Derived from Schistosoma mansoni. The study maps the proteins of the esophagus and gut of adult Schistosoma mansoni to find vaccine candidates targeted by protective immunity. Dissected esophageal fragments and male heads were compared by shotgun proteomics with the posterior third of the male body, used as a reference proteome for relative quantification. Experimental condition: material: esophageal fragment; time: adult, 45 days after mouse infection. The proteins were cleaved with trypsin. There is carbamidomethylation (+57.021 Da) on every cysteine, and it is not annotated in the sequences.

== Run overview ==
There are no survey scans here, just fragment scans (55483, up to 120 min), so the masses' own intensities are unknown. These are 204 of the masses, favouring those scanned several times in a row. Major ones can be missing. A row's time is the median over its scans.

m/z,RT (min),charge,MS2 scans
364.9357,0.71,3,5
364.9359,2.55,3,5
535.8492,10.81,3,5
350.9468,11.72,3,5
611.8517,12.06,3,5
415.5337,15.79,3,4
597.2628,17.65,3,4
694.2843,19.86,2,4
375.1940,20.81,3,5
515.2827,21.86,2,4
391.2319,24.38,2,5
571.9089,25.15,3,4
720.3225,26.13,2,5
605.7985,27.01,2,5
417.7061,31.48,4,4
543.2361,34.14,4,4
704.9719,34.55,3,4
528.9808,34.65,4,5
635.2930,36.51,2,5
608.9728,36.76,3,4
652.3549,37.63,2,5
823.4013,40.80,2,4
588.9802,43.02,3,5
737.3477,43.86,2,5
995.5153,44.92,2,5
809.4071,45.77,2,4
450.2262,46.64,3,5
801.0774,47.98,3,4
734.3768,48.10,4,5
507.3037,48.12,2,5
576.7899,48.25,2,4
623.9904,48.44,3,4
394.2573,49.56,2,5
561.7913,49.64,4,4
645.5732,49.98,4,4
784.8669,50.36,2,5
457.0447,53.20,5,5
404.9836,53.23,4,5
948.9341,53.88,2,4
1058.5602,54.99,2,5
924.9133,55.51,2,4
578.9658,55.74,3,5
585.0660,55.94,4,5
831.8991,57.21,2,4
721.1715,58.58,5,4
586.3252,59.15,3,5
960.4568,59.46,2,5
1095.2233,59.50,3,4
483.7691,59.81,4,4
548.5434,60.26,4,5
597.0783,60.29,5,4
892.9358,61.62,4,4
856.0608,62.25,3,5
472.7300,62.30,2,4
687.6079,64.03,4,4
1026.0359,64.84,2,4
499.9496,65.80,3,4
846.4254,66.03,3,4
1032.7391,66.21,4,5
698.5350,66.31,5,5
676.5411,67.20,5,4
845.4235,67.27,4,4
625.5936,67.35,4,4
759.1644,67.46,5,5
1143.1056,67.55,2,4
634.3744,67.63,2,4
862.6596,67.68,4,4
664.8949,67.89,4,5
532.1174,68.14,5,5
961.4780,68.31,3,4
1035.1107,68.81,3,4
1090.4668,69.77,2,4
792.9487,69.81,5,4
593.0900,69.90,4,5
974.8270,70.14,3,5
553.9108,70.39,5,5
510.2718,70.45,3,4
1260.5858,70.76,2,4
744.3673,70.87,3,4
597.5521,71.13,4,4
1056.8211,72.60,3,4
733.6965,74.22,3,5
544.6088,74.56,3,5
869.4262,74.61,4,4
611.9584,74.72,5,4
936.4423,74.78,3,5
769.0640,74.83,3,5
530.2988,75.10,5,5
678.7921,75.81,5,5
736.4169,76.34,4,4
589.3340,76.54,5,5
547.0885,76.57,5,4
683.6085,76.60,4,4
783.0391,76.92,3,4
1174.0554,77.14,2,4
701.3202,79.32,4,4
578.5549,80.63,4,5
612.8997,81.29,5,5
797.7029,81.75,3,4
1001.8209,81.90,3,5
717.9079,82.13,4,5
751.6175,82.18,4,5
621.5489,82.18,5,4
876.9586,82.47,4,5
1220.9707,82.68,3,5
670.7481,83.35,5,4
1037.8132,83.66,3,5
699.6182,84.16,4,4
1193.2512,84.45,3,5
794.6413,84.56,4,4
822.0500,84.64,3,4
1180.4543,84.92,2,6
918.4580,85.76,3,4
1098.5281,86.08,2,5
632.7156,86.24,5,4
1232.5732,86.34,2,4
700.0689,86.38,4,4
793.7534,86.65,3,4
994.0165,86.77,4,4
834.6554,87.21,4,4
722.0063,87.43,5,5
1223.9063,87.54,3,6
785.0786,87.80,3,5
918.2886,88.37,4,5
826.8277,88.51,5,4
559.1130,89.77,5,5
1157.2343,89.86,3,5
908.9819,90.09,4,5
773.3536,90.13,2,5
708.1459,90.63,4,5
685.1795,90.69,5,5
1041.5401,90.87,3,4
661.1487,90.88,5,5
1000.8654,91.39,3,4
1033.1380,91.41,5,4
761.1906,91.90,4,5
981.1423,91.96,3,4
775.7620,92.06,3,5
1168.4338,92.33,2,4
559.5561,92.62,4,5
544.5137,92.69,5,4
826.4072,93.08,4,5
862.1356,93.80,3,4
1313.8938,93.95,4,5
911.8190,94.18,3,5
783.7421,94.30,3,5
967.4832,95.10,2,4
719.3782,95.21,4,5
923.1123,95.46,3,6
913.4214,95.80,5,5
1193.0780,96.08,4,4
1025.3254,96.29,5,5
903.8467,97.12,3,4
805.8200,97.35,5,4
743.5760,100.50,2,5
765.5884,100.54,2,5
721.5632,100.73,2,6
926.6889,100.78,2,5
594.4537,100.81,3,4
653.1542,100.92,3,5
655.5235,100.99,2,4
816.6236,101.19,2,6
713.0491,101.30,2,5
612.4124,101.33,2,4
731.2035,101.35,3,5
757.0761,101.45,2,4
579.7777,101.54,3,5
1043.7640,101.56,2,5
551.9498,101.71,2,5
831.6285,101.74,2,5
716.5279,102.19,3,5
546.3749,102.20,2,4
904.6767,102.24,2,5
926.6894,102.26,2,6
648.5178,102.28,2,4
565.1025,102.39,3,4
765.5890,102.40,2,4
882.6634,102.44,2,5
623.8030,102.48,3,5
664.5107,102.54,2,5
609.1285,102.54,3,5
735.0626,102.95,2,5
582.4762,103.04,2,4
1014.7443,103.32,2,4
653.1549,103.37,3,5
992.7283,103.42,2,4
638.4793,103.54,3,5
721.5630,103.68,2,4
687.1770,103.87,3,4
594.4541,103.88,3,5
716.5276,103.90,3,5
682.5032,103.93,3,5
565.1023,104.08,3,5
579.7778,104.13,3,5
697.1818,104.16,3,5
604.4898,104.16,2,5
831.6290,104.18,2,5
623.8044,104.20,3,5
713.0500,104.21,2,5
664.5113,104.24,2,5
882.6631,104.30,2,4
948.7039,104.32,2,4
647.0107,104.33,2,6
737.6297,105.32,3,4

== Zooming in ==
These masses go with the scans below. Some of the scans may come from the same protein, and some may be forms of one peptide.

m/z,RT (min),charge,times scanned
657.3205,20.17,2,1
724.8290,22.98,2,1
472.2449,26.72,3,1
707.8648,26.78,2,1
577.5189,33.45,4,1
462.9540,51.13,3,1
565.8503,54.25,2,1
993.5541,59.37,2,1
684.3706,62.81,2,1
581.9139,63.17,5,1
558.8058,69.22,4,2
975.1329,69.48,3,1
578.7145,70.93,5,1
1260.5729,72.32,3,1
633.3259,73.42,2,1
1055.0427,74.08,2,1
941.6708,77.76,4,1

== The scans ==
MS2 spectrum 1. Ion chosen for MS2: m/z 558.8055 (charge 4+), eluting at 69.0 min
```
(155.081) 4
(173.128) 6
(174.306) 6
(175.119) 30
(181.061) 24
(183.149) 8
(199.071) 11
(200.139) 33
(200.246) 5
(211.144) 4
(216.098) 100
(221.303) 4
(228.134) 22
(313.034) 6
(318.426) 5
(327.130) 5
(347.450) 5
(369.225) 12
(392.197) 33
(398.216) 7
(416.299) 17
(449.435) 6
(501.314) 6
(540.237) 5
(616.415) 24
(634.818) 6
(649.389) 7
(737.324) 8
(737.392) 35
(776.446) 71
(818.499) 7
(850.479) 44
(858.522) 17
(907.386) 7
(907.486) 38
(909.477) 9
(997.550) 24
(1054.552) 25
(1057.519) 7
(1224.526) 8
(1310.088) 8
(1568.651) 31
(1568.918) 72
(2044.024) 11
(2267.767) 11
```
Top hit: SQIPSGRPIELFMCSILKR
Assignment confidence: 90%
From: small monomeric GTPase (G4V709)
Peak labels: y1 (175.119), internal IP-CO (183.149), b2-NH3 (199.071), y3-NH3 2+ (200.139), internal IP (211.144), b2 (216.098), internal PSGR (398.216), y3 (416.299), y5 (616.415), y6 (776.446), y7 (907.486), y8 (1054.552)

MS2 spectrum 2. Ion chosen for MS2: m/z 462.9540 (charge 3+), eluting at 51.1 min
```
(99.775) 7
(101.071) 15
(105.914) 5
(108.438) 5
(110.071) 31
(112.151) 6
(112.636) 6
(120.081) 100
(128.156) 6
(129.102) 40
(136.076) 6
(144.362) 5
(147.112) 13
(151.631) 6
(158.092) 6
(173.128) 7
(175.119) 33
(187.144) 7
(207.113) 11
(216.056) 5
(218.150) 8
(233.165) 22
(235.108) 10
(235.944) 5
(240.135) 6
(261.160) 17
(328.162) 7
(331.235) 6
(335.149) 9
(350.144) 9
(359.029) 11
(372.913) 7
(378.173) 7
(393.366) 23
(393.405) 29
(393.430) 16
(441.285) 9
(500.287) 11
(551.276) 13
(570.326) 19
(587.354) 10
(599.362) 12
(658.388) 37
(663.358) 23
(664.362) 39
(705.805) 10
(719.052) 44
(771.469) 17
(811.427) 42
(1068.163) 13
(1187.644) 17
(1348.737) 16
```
Top hit: QKIFVLAQQLAK
Assignment confidence: 99%
From: Twik family of potassium channels-related (A0A5K4EC53)
Peak labels: a1 (101.071), b2-H2O 2+ (120.081), y1-H2O (129.102), y1 (147.112), y2 (218.150), b2-NH3 (240.135), internal AQQ (328.162), y3 (331.235), y4-H2O (441.285), b4-NH3 (500.287), y5-NH3 (570.326), y5 (587.354), b5-NH3 (599.362), y6 (658.388), y7 (771.469)

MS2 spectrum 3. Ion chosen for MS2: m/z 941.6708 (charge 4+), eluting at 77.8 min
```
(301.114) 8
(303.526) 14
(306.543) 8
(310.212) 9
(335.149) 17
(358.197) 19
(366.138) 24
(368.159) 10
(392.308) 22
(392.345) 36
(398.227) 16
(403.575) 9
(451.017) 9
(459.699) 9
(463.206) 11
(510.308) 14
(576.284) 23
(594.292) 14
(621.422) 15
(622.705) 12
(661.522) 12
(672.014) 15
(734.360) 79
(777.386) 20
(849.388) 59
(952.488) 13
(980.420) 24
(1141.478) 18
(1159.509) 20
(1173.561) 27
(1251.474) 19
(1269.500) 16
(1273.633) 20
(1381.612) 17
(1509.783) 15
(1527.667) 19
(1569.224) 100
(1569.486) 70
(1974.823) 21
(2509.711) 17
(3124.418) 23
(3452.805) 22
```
Top hit: TTNFYNGPDEELLITDGENLGGTFNAMDGTLQCR
Assignment confidence: 90%
From: Ceramidase (A0A3Q0KUG7)
Peak labels: internal GEN (301.114), y2 (335.149), y3 (463.206), y4 (576.284), y6 (734.360), y7 (849.388), y8 (980.420), b11-NH3 (1251.474), b12 (1381.612), y14 (1527.667), y29 2+ (1569.224)

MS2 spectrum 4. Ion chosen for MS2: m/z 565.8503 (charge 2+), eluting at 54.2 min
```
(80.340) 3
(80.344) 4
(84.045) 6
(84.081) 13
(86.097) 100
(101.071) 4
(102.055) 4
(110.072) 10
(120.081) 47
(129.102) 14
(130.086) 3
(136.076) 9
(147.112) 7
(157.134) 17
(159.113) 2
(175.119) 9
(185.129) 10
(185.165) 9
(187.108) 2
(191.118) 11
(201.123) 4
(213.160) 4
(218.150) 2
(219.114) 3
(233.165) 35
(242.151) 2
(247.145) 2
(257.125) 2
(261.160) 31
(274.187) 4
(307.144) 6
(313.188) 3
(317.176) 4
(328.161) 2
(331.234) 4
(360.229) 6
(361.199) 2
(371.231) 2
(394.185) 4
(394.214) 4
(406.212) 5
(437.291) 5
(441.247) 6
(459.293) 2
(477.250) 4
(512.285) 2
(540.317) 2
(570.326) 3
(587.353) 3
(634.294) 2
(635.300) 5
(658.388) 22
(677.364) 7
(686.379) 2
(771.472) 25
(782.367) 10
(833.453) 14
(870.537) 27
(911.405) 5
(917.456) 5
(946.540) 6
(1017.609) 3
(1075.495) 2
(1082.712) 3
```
Compared with scan 2, this peptide measures about 256.15 Da lighter. Shared peaks include scan 2's y1, y2, y3, y5, y6 and y7.
Top hit: IFVLAQQLAK
Assignment confidence: 99%
From: Twik family of potassium channels-related (A0A5K4EC53)
Peak labels: immonium Q-NH3 (84.045), immonium K-NH3 (84.081), immonium L/I (86.097), immonium Q (101.071), immonium F (120.081), y1-H2O (129.102), y1-NH3 (130.086), y1 (147.112), internal LA-CO (157.134), internal LA (185.129), internal VL-CO (185.165), y2-NH3 (201.123), internal VL (213.160), y2 (218.150), a2 (233.165), internal QL (242.151), internal FV (247.145), internal QQ (257.125), b2 (261.160), internal LAQ (313.188), internal AQQ (328.161), y3 (331.234), b3 (360.229), internal LAQQ (441.247), y4 (459.293), y5-NH3 (570.326), y5 (587.353), y6 (658.388), y7 (771.472), y8 (870.537), y9 (1017.609)

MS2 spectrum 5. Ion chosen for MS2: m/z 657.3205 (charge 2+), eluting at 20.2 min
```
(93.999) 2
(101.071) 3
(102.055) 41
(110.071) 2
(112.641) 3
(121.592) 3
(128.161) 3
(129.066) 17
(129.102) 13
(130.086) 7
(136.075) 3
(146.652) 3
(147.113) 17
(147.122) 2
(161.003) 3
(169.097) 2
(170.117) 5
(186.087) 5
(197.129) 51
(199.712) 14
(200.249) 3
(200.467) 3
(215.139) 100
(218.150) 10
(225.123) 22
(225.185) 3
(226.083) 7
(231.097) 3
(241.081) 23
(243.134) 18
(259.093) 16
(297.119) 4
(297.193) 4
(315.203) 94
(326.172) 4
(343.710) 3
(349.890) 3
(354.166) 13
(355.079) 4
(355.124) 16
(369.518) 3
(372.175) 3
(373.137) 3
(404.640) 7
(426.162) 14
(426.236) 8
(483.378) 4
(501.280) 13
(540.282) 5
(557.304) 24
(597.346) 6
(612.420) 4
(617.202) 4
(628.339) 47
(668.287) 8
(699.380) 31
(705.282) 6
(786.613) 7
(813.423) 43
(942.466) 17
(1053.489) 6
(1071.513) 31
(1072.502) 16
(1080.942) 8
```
Top hit: EIEENAANQPAK
Assignment confidence: 99%
From: DUF1681 domain-containing protein (G4V5L5)
Peak labels: immonium Q (101.071), a1 (102.055), y1-H2O (129.102), y1-NH3 (130.086), y1 (147.113), internal PA (169.097), internal NA (186.087), a2 (215.139), y2 (218.150), b2-H2O (225.123), internal EE-CO (231.097), internal EE-H2O (241.081), b2 (243.134), internal EE (259.093), y3-H2O (297.193), y3 (315.203), b3-H2O (354.166), internal EEN-H2O (355.124), b3 (372.175), internal EEN (373.137), y4-NH3 (426.236), y5-NH3 (540.282), y5 (557.304), y6 (628.339), b6-H2O (668.287), y7 (699.380), y8 (813.423), y9 (942.466), y10-H2O (1053.489), y10 (1071.513)

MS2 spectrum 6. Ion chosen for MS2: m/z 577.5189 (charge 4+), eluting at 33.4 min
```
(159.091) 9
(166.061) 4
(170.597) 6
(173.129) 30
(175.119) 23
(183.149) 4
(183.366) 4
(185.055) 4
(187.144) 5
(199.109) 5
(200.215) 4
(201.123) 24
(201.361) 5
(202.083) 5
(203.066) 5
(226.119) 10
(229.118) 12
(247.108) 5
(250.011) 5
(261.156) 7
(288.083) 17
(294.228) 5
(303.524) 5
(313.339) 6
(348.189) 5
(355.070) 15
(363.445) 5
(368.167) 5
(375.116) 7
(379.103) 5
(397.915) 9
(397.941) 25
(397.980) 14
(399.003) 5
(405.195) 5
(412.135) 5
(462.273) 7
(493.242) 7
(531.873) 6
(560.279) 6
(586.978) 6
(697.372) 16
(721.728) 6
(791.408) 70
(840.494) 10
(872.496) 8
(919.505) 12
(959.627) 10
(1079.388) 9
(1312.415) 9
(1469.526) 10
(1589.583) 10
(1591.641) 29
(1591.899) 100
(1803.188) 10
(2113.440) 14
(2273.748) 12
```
Top hit: LSDGDLTCTHCQKPLNYER
Assignment confidence: 60%
From: Poly [ADP-ribose] polymerase (A0A3Q0KLJ1), if the peptide is right
Peak labels: a2 (173.129), y1 (175.119), b2 (201.123), internal DGD (288.083), internal SDGD (375.116), y6 (791.408), y7 (919.505)

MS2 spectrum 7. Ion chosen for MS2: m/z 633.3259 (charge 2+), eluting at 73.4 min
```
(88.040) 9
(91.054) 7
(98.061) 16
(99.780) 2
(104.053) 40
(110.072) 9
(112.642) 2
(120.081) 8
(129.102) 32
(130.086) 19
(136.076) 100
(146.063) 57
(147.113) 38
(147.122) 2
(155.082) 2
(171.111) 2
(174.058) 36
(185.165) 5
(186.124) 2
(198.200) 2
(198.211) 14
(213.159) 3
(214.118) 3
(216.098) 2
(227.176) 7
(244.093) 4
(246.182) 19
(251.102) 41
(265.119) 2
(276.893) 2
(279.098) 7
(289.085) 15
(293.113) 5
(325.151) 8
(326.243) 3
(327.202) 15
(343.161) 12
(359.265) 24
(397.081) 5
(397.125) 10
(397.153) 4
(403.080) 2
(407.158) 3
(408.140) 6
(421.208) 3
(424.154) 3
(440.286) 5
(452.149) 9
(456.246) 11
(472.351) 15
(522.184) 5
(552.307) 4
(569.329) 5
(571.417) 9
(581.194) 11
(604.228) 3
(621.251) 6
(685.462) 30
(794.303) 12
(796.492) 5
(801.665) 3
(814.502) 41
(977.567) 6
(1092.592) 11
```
Top hit: (ac)-MDYENVLLVK
Assignment confidence: 99%
From: DUF1681 domain-containing protein (G4V5L5)
Peak labels: immonium D (88.040), immonium M (104.053), y1-H2O (129.102), y1-NH3 (130.086), immonium Y (136.076), a1 (146.063), y1 (147.113), b1 (174.058), internal VL-CO (185.165), internal NV-CO (186.124), internal VL (213.159), internal NV (214.118), internal EN-CO (216.098), internal LL (227.176), internal EN (244.093), y2 (246.182), internal DY-CO (251.102), internal YE-CO (265.119), internal DY (279.098), b2 (289.085), internal YE (293.113), internal ENV-H2O (325.151), internal VLL (326.243), internal NVL (327.202), internal ENV (343.161), y3 (359.265), internal YEN (407.158), internal DYE (408.140), a3 (424.154), internal NVLL (440.286), b3 (452.149), internal ENVL (456.246), y4 (472.351), internal DYEN (522.184), y5 (571.417), b4 (581.194), y6 (685.462), b6 (794.303), y7-H2O (796.492), y7 (814.502), y8 (977.567), y9 (1092.592)

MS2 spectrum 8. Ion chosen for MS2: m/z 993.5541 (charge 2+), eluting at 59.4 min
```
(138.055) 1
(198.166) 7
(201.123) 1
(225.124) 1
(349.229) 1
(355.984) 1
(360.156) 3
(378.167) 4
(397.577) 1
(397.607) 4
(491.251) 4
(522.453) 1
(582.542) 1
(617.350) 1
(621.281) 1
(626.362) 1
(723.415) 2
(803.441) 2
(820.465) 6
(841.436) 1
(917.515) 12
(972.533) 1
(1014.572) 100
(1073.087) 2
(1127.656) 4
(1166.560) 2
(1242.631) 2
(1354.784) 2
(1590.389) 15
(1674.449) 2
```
Top hit: SLSSGLSGGLLPPPPPPAVSR
Assignment confidence: 90%
From: DUF1681 domain-containing protein (G4V5L5)
Peak labels: b2 (201.123), y6 (626.362), y7 (723.415), y8-NH3 (803.441), y8 (820.465), b10-H2O (841.436), y9 (917.515), b11 (972.533), y10 (1014.572), y11 (1127.656), y14 (1354.784)

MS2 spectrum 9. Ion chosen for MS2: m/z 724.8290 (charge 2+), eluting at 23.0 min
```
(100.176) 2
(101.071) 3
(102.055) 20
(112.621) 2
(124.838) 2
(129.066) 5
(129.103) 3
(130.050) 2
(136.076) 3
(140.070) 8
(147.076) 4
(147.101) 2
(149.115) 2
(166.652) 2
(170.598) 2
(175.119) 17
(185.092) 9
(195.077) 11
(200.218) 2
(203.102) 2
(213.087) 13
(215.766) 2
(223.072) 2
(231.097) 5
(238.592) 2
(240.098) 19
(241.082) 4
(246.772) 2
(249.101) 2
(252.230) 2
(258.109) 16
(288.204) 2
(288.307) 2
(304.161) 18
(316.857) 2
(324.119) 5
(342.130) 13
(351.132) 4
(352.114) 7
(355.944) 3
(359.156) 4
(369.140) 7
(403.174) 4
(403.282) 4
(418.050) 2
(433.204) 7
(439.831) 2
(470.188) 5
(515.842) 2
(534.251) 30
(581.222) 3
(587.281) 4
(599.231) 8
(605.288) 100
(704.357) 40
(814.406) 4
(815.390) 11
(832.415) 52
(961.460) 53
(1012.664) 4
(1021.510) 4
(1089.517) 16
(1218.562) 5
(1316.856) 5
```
Top hit: ETEQEQVATEER
Assignment confidence: 99%
From: Putative cullin (G4VC71)
Peak labels: immonium Q (101.071), a1 (102.055), y1 (175.119), a2 (203.102), b2-H2O (213.087), b2 (231.097), internal EQ-H2O (240.098), internal EQ (258.109), y2 (304.161), b3-H2O (342.130), internal TEQ (359.156), y3 (433.204), b4-H2O (470.188), y4 (534.251), y5-H2O (587.281), b5-H2O (599.231), y5 (605.288), y6 (704.357), y7-H2O (814.406), y7-NH3 (815.390), y7 (832.415), y8 (961.460), y9 (1089.517), y10 (1218.562)

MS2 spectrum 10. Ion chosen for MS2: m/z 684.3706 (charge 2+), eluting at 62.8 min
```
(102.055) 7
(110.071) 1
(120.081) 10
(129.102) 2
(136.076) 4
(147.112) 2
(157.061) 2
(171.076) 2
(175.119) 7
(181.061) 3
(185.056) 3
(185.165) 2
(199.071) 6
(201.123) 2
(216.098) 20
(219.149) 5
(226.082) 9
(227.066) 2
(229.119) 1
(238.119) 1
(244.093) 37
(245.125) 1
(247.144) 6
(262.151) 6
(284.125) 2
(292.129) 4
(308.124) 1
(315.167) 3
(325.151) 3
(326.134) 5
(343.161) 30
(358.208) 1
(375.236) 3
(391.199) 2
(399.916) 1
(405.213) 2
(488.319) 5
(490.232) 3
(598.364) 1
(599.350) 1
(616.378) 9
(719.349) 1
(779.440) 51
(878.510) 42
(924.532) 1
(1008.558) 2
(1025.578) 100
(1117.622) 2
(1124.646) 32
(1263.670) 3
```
Top hit: NEVFVYQILSR
Assignment confidence: 99%
From: DUF1681 domain-containing protein (G4V5L5)
Peak labels: immonium E (102.055), immonium F (120.081), immonium Y (136.076), y1 (175.119), internal LS (201.123), a2 (216.098), internal VF-CO (219.149), b2-H2O (226.082), b2-NH3 (227.066), internal EV (229.119), b2 (244.093), y2-NH3 (245.125), internal VF (247.144), y2 (262.151), internal YQ (292.129), a3 (315.167), b3-H2O (325.151), b3-NH3 (326.134), b3 (343.161), y3-NH3 (358.208), y3 (375.236), internal VYQ (391.199), internal YQI (405.213), y4 (488.319), b4 (490.232), y5-H2O (598.364), y5-NH3 (599.350), y5 (616.378), y6 (779.440), y7 (878.510), y8-NH3 (1008.558), y8 (1025.578), y9 (1124.646)

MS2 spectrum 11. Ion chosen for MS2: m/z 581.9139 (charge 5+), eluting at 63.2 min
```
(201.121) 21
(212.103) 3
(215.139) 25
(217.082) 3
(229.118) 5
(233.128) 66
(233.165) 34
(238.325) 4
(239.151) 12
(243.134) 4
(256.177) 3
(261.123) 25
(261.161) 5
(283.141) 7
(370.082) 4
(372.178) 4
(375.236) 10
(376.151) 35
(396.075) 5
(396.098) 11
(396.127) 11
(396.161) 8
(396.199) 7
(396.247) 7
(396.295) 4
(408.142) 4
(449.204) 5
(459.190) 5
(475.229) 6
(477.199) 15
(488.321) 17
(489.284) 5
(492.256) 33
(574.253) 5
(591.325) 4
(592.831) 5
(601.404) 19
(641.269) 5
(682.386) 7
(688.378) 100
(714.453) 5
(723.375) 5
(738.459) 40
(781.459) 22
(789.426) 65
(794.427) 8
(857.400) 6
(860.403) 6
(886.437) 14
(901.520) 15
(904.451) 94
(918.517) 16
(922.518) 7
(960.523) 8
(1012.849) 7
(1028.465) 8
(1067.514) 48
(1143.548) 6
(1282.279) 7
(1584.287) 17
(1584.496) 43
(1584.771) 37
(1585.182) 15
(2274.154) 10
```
Top hit: VRPLDTVHQLM(ox)DLTSPNAYHLIVTR
Assignment confidence: 90%
From: Ceramidase (A0A3Q0KUG7)
Peak labels: b2-NH3 (239.151), b2 (256.177), y3 (375.236), y4 (488.321), y5 (601.404), b6 (682.386), b19 3+ (723.375), y6 (738.459), b7 (781.459), y7 (901.520), b8 (918.517)

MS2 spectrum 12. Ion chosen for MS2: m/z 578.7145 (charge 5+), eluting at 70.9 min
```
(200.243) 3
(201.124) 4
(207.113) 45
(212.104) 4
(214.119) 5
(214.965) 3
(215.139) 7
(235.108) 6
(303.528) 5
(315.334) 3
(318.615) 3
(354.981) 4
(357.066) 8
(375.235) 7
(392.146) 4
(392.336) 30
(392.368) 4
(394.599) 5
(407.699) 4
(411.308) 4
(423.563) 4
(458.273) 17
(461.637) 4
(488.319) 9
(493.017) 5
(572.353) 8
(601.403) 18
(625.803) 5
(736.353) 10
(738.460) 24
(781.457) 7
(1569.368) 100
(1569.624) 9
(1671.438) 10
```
Relative to scan 11, the neutral mass is about 16.00 Da lighter. Recurring here: scan 11's b7, y3, y4, y5 and y6.
Top hit: VRPLDTVHQLMDLTSPNAYHLIVTR
Assignment confidence: 60%
From: Ceramidase (A0A3Q0KUG7), if the peptide is right
Peak labels: y3 (375.235), y4 (488.319), y5 (601.403), y6 (738.460), b7 (781.457)

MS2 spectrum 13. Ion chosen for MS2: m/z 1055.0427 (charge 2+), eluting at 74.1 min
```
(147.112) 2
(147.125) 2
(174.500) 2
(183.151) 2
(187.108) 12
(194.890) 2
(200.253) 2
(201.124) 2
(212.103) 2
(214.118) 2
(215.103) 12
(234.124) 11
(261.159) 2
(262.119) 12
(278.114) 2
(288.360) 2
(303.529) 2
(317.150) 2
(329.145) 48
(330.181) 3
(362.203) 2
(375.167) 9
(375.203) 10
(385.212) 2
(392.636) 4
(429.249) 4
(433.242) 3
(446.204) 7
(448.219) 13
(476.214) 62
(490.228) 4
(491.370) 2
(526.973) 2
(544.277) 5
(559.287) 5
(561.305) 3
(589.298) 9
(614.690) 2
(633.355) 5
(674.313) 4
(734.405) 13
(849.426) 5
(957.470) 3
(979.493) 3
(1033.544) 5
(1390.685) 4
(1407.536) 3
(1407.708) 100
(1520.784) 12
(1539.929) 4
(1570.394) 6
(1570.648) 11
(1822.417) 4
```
Top hit: DVNFIIPNYALDTSLATNK
Assignment confidence: 99%
From: CS domain-containing protein (A0A3Q0KMU1)
Peak labels: y1 (147.112), a2 (187.108), internal SL (201.124), internal PN (212.103), internal VN (214.118), b2 (215.103), internal NF-CO (234.124), y2 (261.159), internal NF (262.119), internal NY (278.114), b3 (329.145), y3 (362.203), internal PNY (375.167), internal NFI (375.203), y4 (433.242), internal PNYA (446.204), a4 (448.219), b4 (476.214), internal PNYAL (559.287), a5 (561.305), b5 (589.298), y6 (633.355), internal PNYALD (674.313), y7 (734.405), y8 (849.426), y10 (1033.544), y13-NH3 (1390.685), y13 (1407.708), y14 (1520.784)

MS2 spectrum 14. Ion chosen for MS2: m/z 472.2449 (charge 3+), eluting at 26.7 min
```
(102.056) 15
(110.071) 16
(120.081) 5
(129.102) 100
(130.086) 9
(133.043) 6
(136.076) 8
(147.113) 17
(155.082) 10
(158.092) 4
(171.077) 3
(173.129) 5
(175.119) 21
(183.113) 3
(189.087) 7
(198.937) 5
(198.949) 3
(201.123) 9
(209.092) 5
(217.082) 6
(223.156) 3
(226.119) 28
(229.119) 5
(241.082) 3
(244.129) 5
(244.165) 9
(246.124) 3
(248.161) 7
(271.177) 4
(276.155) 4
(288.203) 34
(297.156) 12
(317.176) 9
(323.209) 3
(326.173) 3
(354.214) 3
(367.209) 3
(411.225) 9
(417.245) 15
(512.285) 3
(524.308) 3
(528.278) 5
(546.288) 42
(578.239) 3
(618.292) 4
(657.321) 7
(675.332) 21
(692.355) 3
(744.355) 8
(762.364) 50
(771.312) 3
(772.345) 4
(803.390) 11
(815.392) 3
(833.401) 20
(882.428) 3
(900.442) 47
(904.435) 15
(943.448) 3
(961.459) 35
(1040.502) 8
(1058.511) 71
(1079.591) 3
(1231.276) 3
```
Top hit: IDKPGAASEEELR
Assignment confidence: 99%
From: small monomeric GTPase (G4V709)
Peak labels: immonium E (102.056), internal PG (155.082), y1-NH3 (158.092), y1 (175.119), internal SE-CO (189.087), a2 (201.123), internal SE (217.082), internal PGA (226.119), b2 (229.119), internal DK (244.129), y2-NH3 (271.177), y2 (288.203), internal PGAA (297.156), internal KPGA (354.214), y3 (417.245), y4-H2O (528.278), y4 (546.288), y5-H2O (657.321), y5 (675.332), y6-H2O (744.355), y6 (762.364), y7-H2O (815.392), y7 (833.401), y8 (904.435), y9-H2O (943.448), y9 (961.459), y10-H2O (1040.502), y10 (1058.511)

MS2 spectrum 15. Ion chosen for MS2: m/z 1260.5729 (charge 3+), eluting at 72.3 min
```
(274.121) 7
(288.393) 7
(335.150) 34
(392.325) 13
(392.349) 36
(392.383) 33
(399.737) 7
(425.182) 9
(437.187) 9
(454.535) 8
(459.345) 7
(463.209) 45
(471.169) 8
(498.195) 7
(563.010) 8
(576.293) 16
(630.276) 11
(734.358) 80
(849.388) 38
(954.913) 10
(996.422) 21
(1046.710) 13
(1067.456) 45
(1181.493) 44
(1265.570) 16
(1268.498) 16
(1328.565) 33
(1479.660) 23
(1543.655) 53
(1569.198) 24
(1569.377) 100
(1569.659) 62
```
Against scan 3, the neutral mass is about 16.04 Da heavier. Shared peaks include scan 3's y2, y3, y4, y6 and y7.
Top hit: TTNFYNGPDEELLITDGENLGGTFNAM(ox)DGTLQCR
Assignment confidence: 90%
From: Ceramidase (A0A3Q0KUG7)
Peak labels: y2 (335.150), internal NFY (425.182), y3 (463.209), internal PDEE (471.169), y4 (576.293), y6 (734.358), y7 (849.388), y8 (996.422), y9 (1067.456), y10 (1181.493), b11 (1268.498), y11 (1328.565), y14-CH4SO (1479.660), y14 (1543.655)

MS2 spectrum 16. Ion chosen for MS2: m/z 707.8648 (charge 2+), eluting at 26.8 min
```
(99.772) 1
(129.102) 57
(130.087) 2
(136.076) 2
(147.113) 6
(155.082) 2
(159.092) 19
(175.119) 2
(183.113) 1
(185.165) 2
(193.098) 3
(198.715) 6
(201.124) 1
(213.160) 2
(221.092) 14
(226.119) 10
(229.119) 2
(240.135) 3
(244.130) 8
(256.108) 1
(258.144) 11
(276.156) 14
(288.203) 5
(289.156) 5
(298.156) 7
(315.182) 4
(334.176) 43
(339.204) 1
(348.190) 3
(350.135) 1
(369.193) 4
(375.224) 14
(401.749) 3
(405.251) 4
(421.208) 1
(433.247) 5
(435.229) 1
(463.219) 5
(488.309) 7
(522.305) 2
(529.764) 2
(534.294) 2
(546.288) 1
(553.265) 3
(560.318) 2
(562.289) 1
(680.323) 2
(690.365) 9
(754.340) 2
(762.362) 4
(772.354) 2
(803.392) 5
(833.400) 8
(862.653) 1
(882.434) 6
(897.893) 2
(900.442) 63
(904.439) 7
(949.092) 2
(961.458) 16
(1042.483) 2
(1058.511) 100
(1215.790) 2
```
The same neutral mass as scan 14, at another charge and at about the same time. Shared peaks include scan 14's y1, y2, y4, y6, y7, y8, y9 and y10.
Top hit: IDKPGAASEEELR
Assignment confidence: 99%
From: small monomeric GTPase (G4V709)
Peak labels: y1 (175.119), a2 (201.124), internal PGA (226.119), b2 (229.119), y2 (288.203), b3-H2O (339.204), y10 2+ (529.764), y4 (546.288), y6 (762.362), y7 (833.400), y8 (904.439), y9 (961.458), y10 (1058.511)

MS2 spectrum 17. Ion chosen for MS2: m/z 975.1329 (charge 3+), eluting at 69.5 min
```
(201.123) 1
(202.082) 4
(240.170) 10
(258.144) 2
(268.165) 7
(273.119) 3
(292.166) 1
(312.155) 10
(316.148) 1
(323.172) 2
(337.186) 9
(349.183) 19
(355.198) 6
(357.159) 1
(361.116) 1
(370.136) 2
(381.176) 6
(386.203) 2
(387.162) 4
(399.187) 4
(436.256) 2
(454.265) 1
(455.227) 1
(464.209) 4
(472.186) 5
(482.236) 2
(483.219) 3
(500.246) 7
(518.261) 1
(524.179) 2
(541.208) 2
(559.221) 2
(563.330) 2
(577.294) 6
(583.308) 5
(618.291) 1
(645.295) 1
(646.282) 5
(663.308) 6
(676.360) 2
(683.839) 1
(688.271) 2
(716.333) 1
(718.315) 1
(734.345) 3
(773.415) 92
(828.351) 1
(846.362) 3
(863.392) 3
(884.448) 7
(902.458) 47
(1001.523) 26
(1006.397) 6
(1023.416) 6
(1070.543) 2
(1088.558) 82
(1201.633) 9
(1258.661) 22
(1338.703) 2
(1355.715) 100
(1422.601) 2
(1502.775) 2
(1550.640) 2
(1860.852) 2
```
Top hit: NSGQLYAECPVDSFPGISVEPVIDSSR
Assignment confidence: 99%
From: DUF1681 domain-containing protein (G4V5L5)
Peak labels: internal IS (201.123), b2 (202.082), internal GIS (258.144), internal PGI (268.165), internal SGQ (273.119), internal PVD (312.155), internal SVE (316.148), y3 (349.183), internal PGIS (355.198), internal CPV (357.159), internal AEC (361.116), b4-NH3 (370.136), internal SGQL (386.203), b4 (387.162), internal PVDS (399.187), internal PGISV (454.265), y4 (464.209), internal CPVD (472.186), b5-H2O (482.236), b5-NH3 (483.219), b5 (500.246), internal YAEC (524.179), y5 (577.294), internal PGISVE (583.308), b6-H2O (645.295), b6-NH3 (646.282), b6 (663.308), y6 (676.360), b7-H2O (716.333), b7 (734.345), y7 (773.415), b8-NH3 (846.362), b8 (863.392), y8-H2O (884.448), y8 (902.458), y9 (1001.523), b9-NH3 (1006.397), b9 (1023.416), y10-H2O (1070.543), y10 (1088.558), y11 (1201.633), y12 (1258.661), y13 (1355.715), y14 (1502.775)

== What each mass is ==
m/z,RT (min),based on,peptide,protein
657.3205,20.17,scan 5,EIEENAANQPAK,DUF1681 domain-containing protein (G4V5L5)
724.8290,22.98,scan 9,ETEQEQVATEER,Putative cullin (G4VC71)
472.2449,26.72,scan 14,IDKPGAASEEELR,small monomeric GTPase (G4V709)
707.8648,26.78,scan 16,IDKPGAASEEELR,small monomeric GTPase (G4V709)
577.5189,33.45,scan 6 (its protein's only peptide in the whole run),LSDGDLTCTHCQKPLNYER (uncertain),"Poly [ADP-ribose] polymerase (A0A3Q0KLJ1), if the peptide is right (rests on one peptide)"
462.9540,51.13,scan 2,QKIFVLAQQLAK,Twik family of potassium channels-related (A0A5K4EC53)
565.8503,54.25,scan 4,IFVLAQQLAK,Twik family of potassium channels-related (A0A5K4EC53)
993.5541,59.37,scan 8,SLSSGLSGGLLPPPPPPAVSR,DUF1681 domain-containing protein (G4V5L5)
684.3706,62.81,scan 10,NEVFVYQILSR,DUF1681 domain-containing protein (G4V5L5)
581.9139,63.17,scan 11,VRPLDTVHQLM(ox)DLTSPNAYHLIVTR,Ceramidase (A0A3Q0KUG7)
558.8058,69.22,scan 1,SQIPSGRPIELFMCSILKR,small monomeric GTPase (G4V709)
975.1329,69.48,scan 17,NSGQLYAECPVDSFPGISVEPVIDSSR,DUF1681 domain-containing protein (G4V5L5)
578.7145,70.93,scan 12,VRPLDTVHQLMDLTSPNAYHLIVTR (uncertain),"Ceramidase (A0A3Q0KUG7), if the peptide is right"
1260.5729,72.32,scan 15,TTNFYNGPDEELLITDGENLGGTFNAM(ox)DGTLQCR,Ceramidase (A0A3Q0KUG7)
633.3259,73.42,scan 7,(ac)-MDYENVLLVK,DUF1681 domain-containing protein (G4V5L5)
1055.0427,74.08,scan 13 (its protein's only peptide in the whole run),DVNFIIPNYALDTSLATNK,CS domain-containing protein (A0A3Q0KMU1) (rests on one peptide)
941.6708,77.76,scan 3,TTNFYNGPDEELLITDGENLGGTFNAMDGTLQCR,Ceramidase (A0A3Q0KUG7)

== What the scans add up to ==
- Scans 1, 14 and 16: 2 peptides of small monomeric GTPase (G4V709). These scans cover residues 136-148 and 166-184 of its 199 residues.
- Scans 2 and 4: 2 peptides of Twik family of potassium channels-related (A0A5K4EC53). These scans cover residues 49-60 of its 316 residues.
- Scans 3, 11 and 15: 2 peptides of Ceramidase (A0A3Q0KUG7). These scans cover residues 79-112 and 117-141 of its 429 residues. Scan 12 may belong here too.
- Scans 5, 7, 8, 10 and 17: 5 peptides of DUF1681 domain-containing protein (G4V5L5). These scans cover residues 1-21, 60-86, 134-145 and 177-197 of its 253 residues.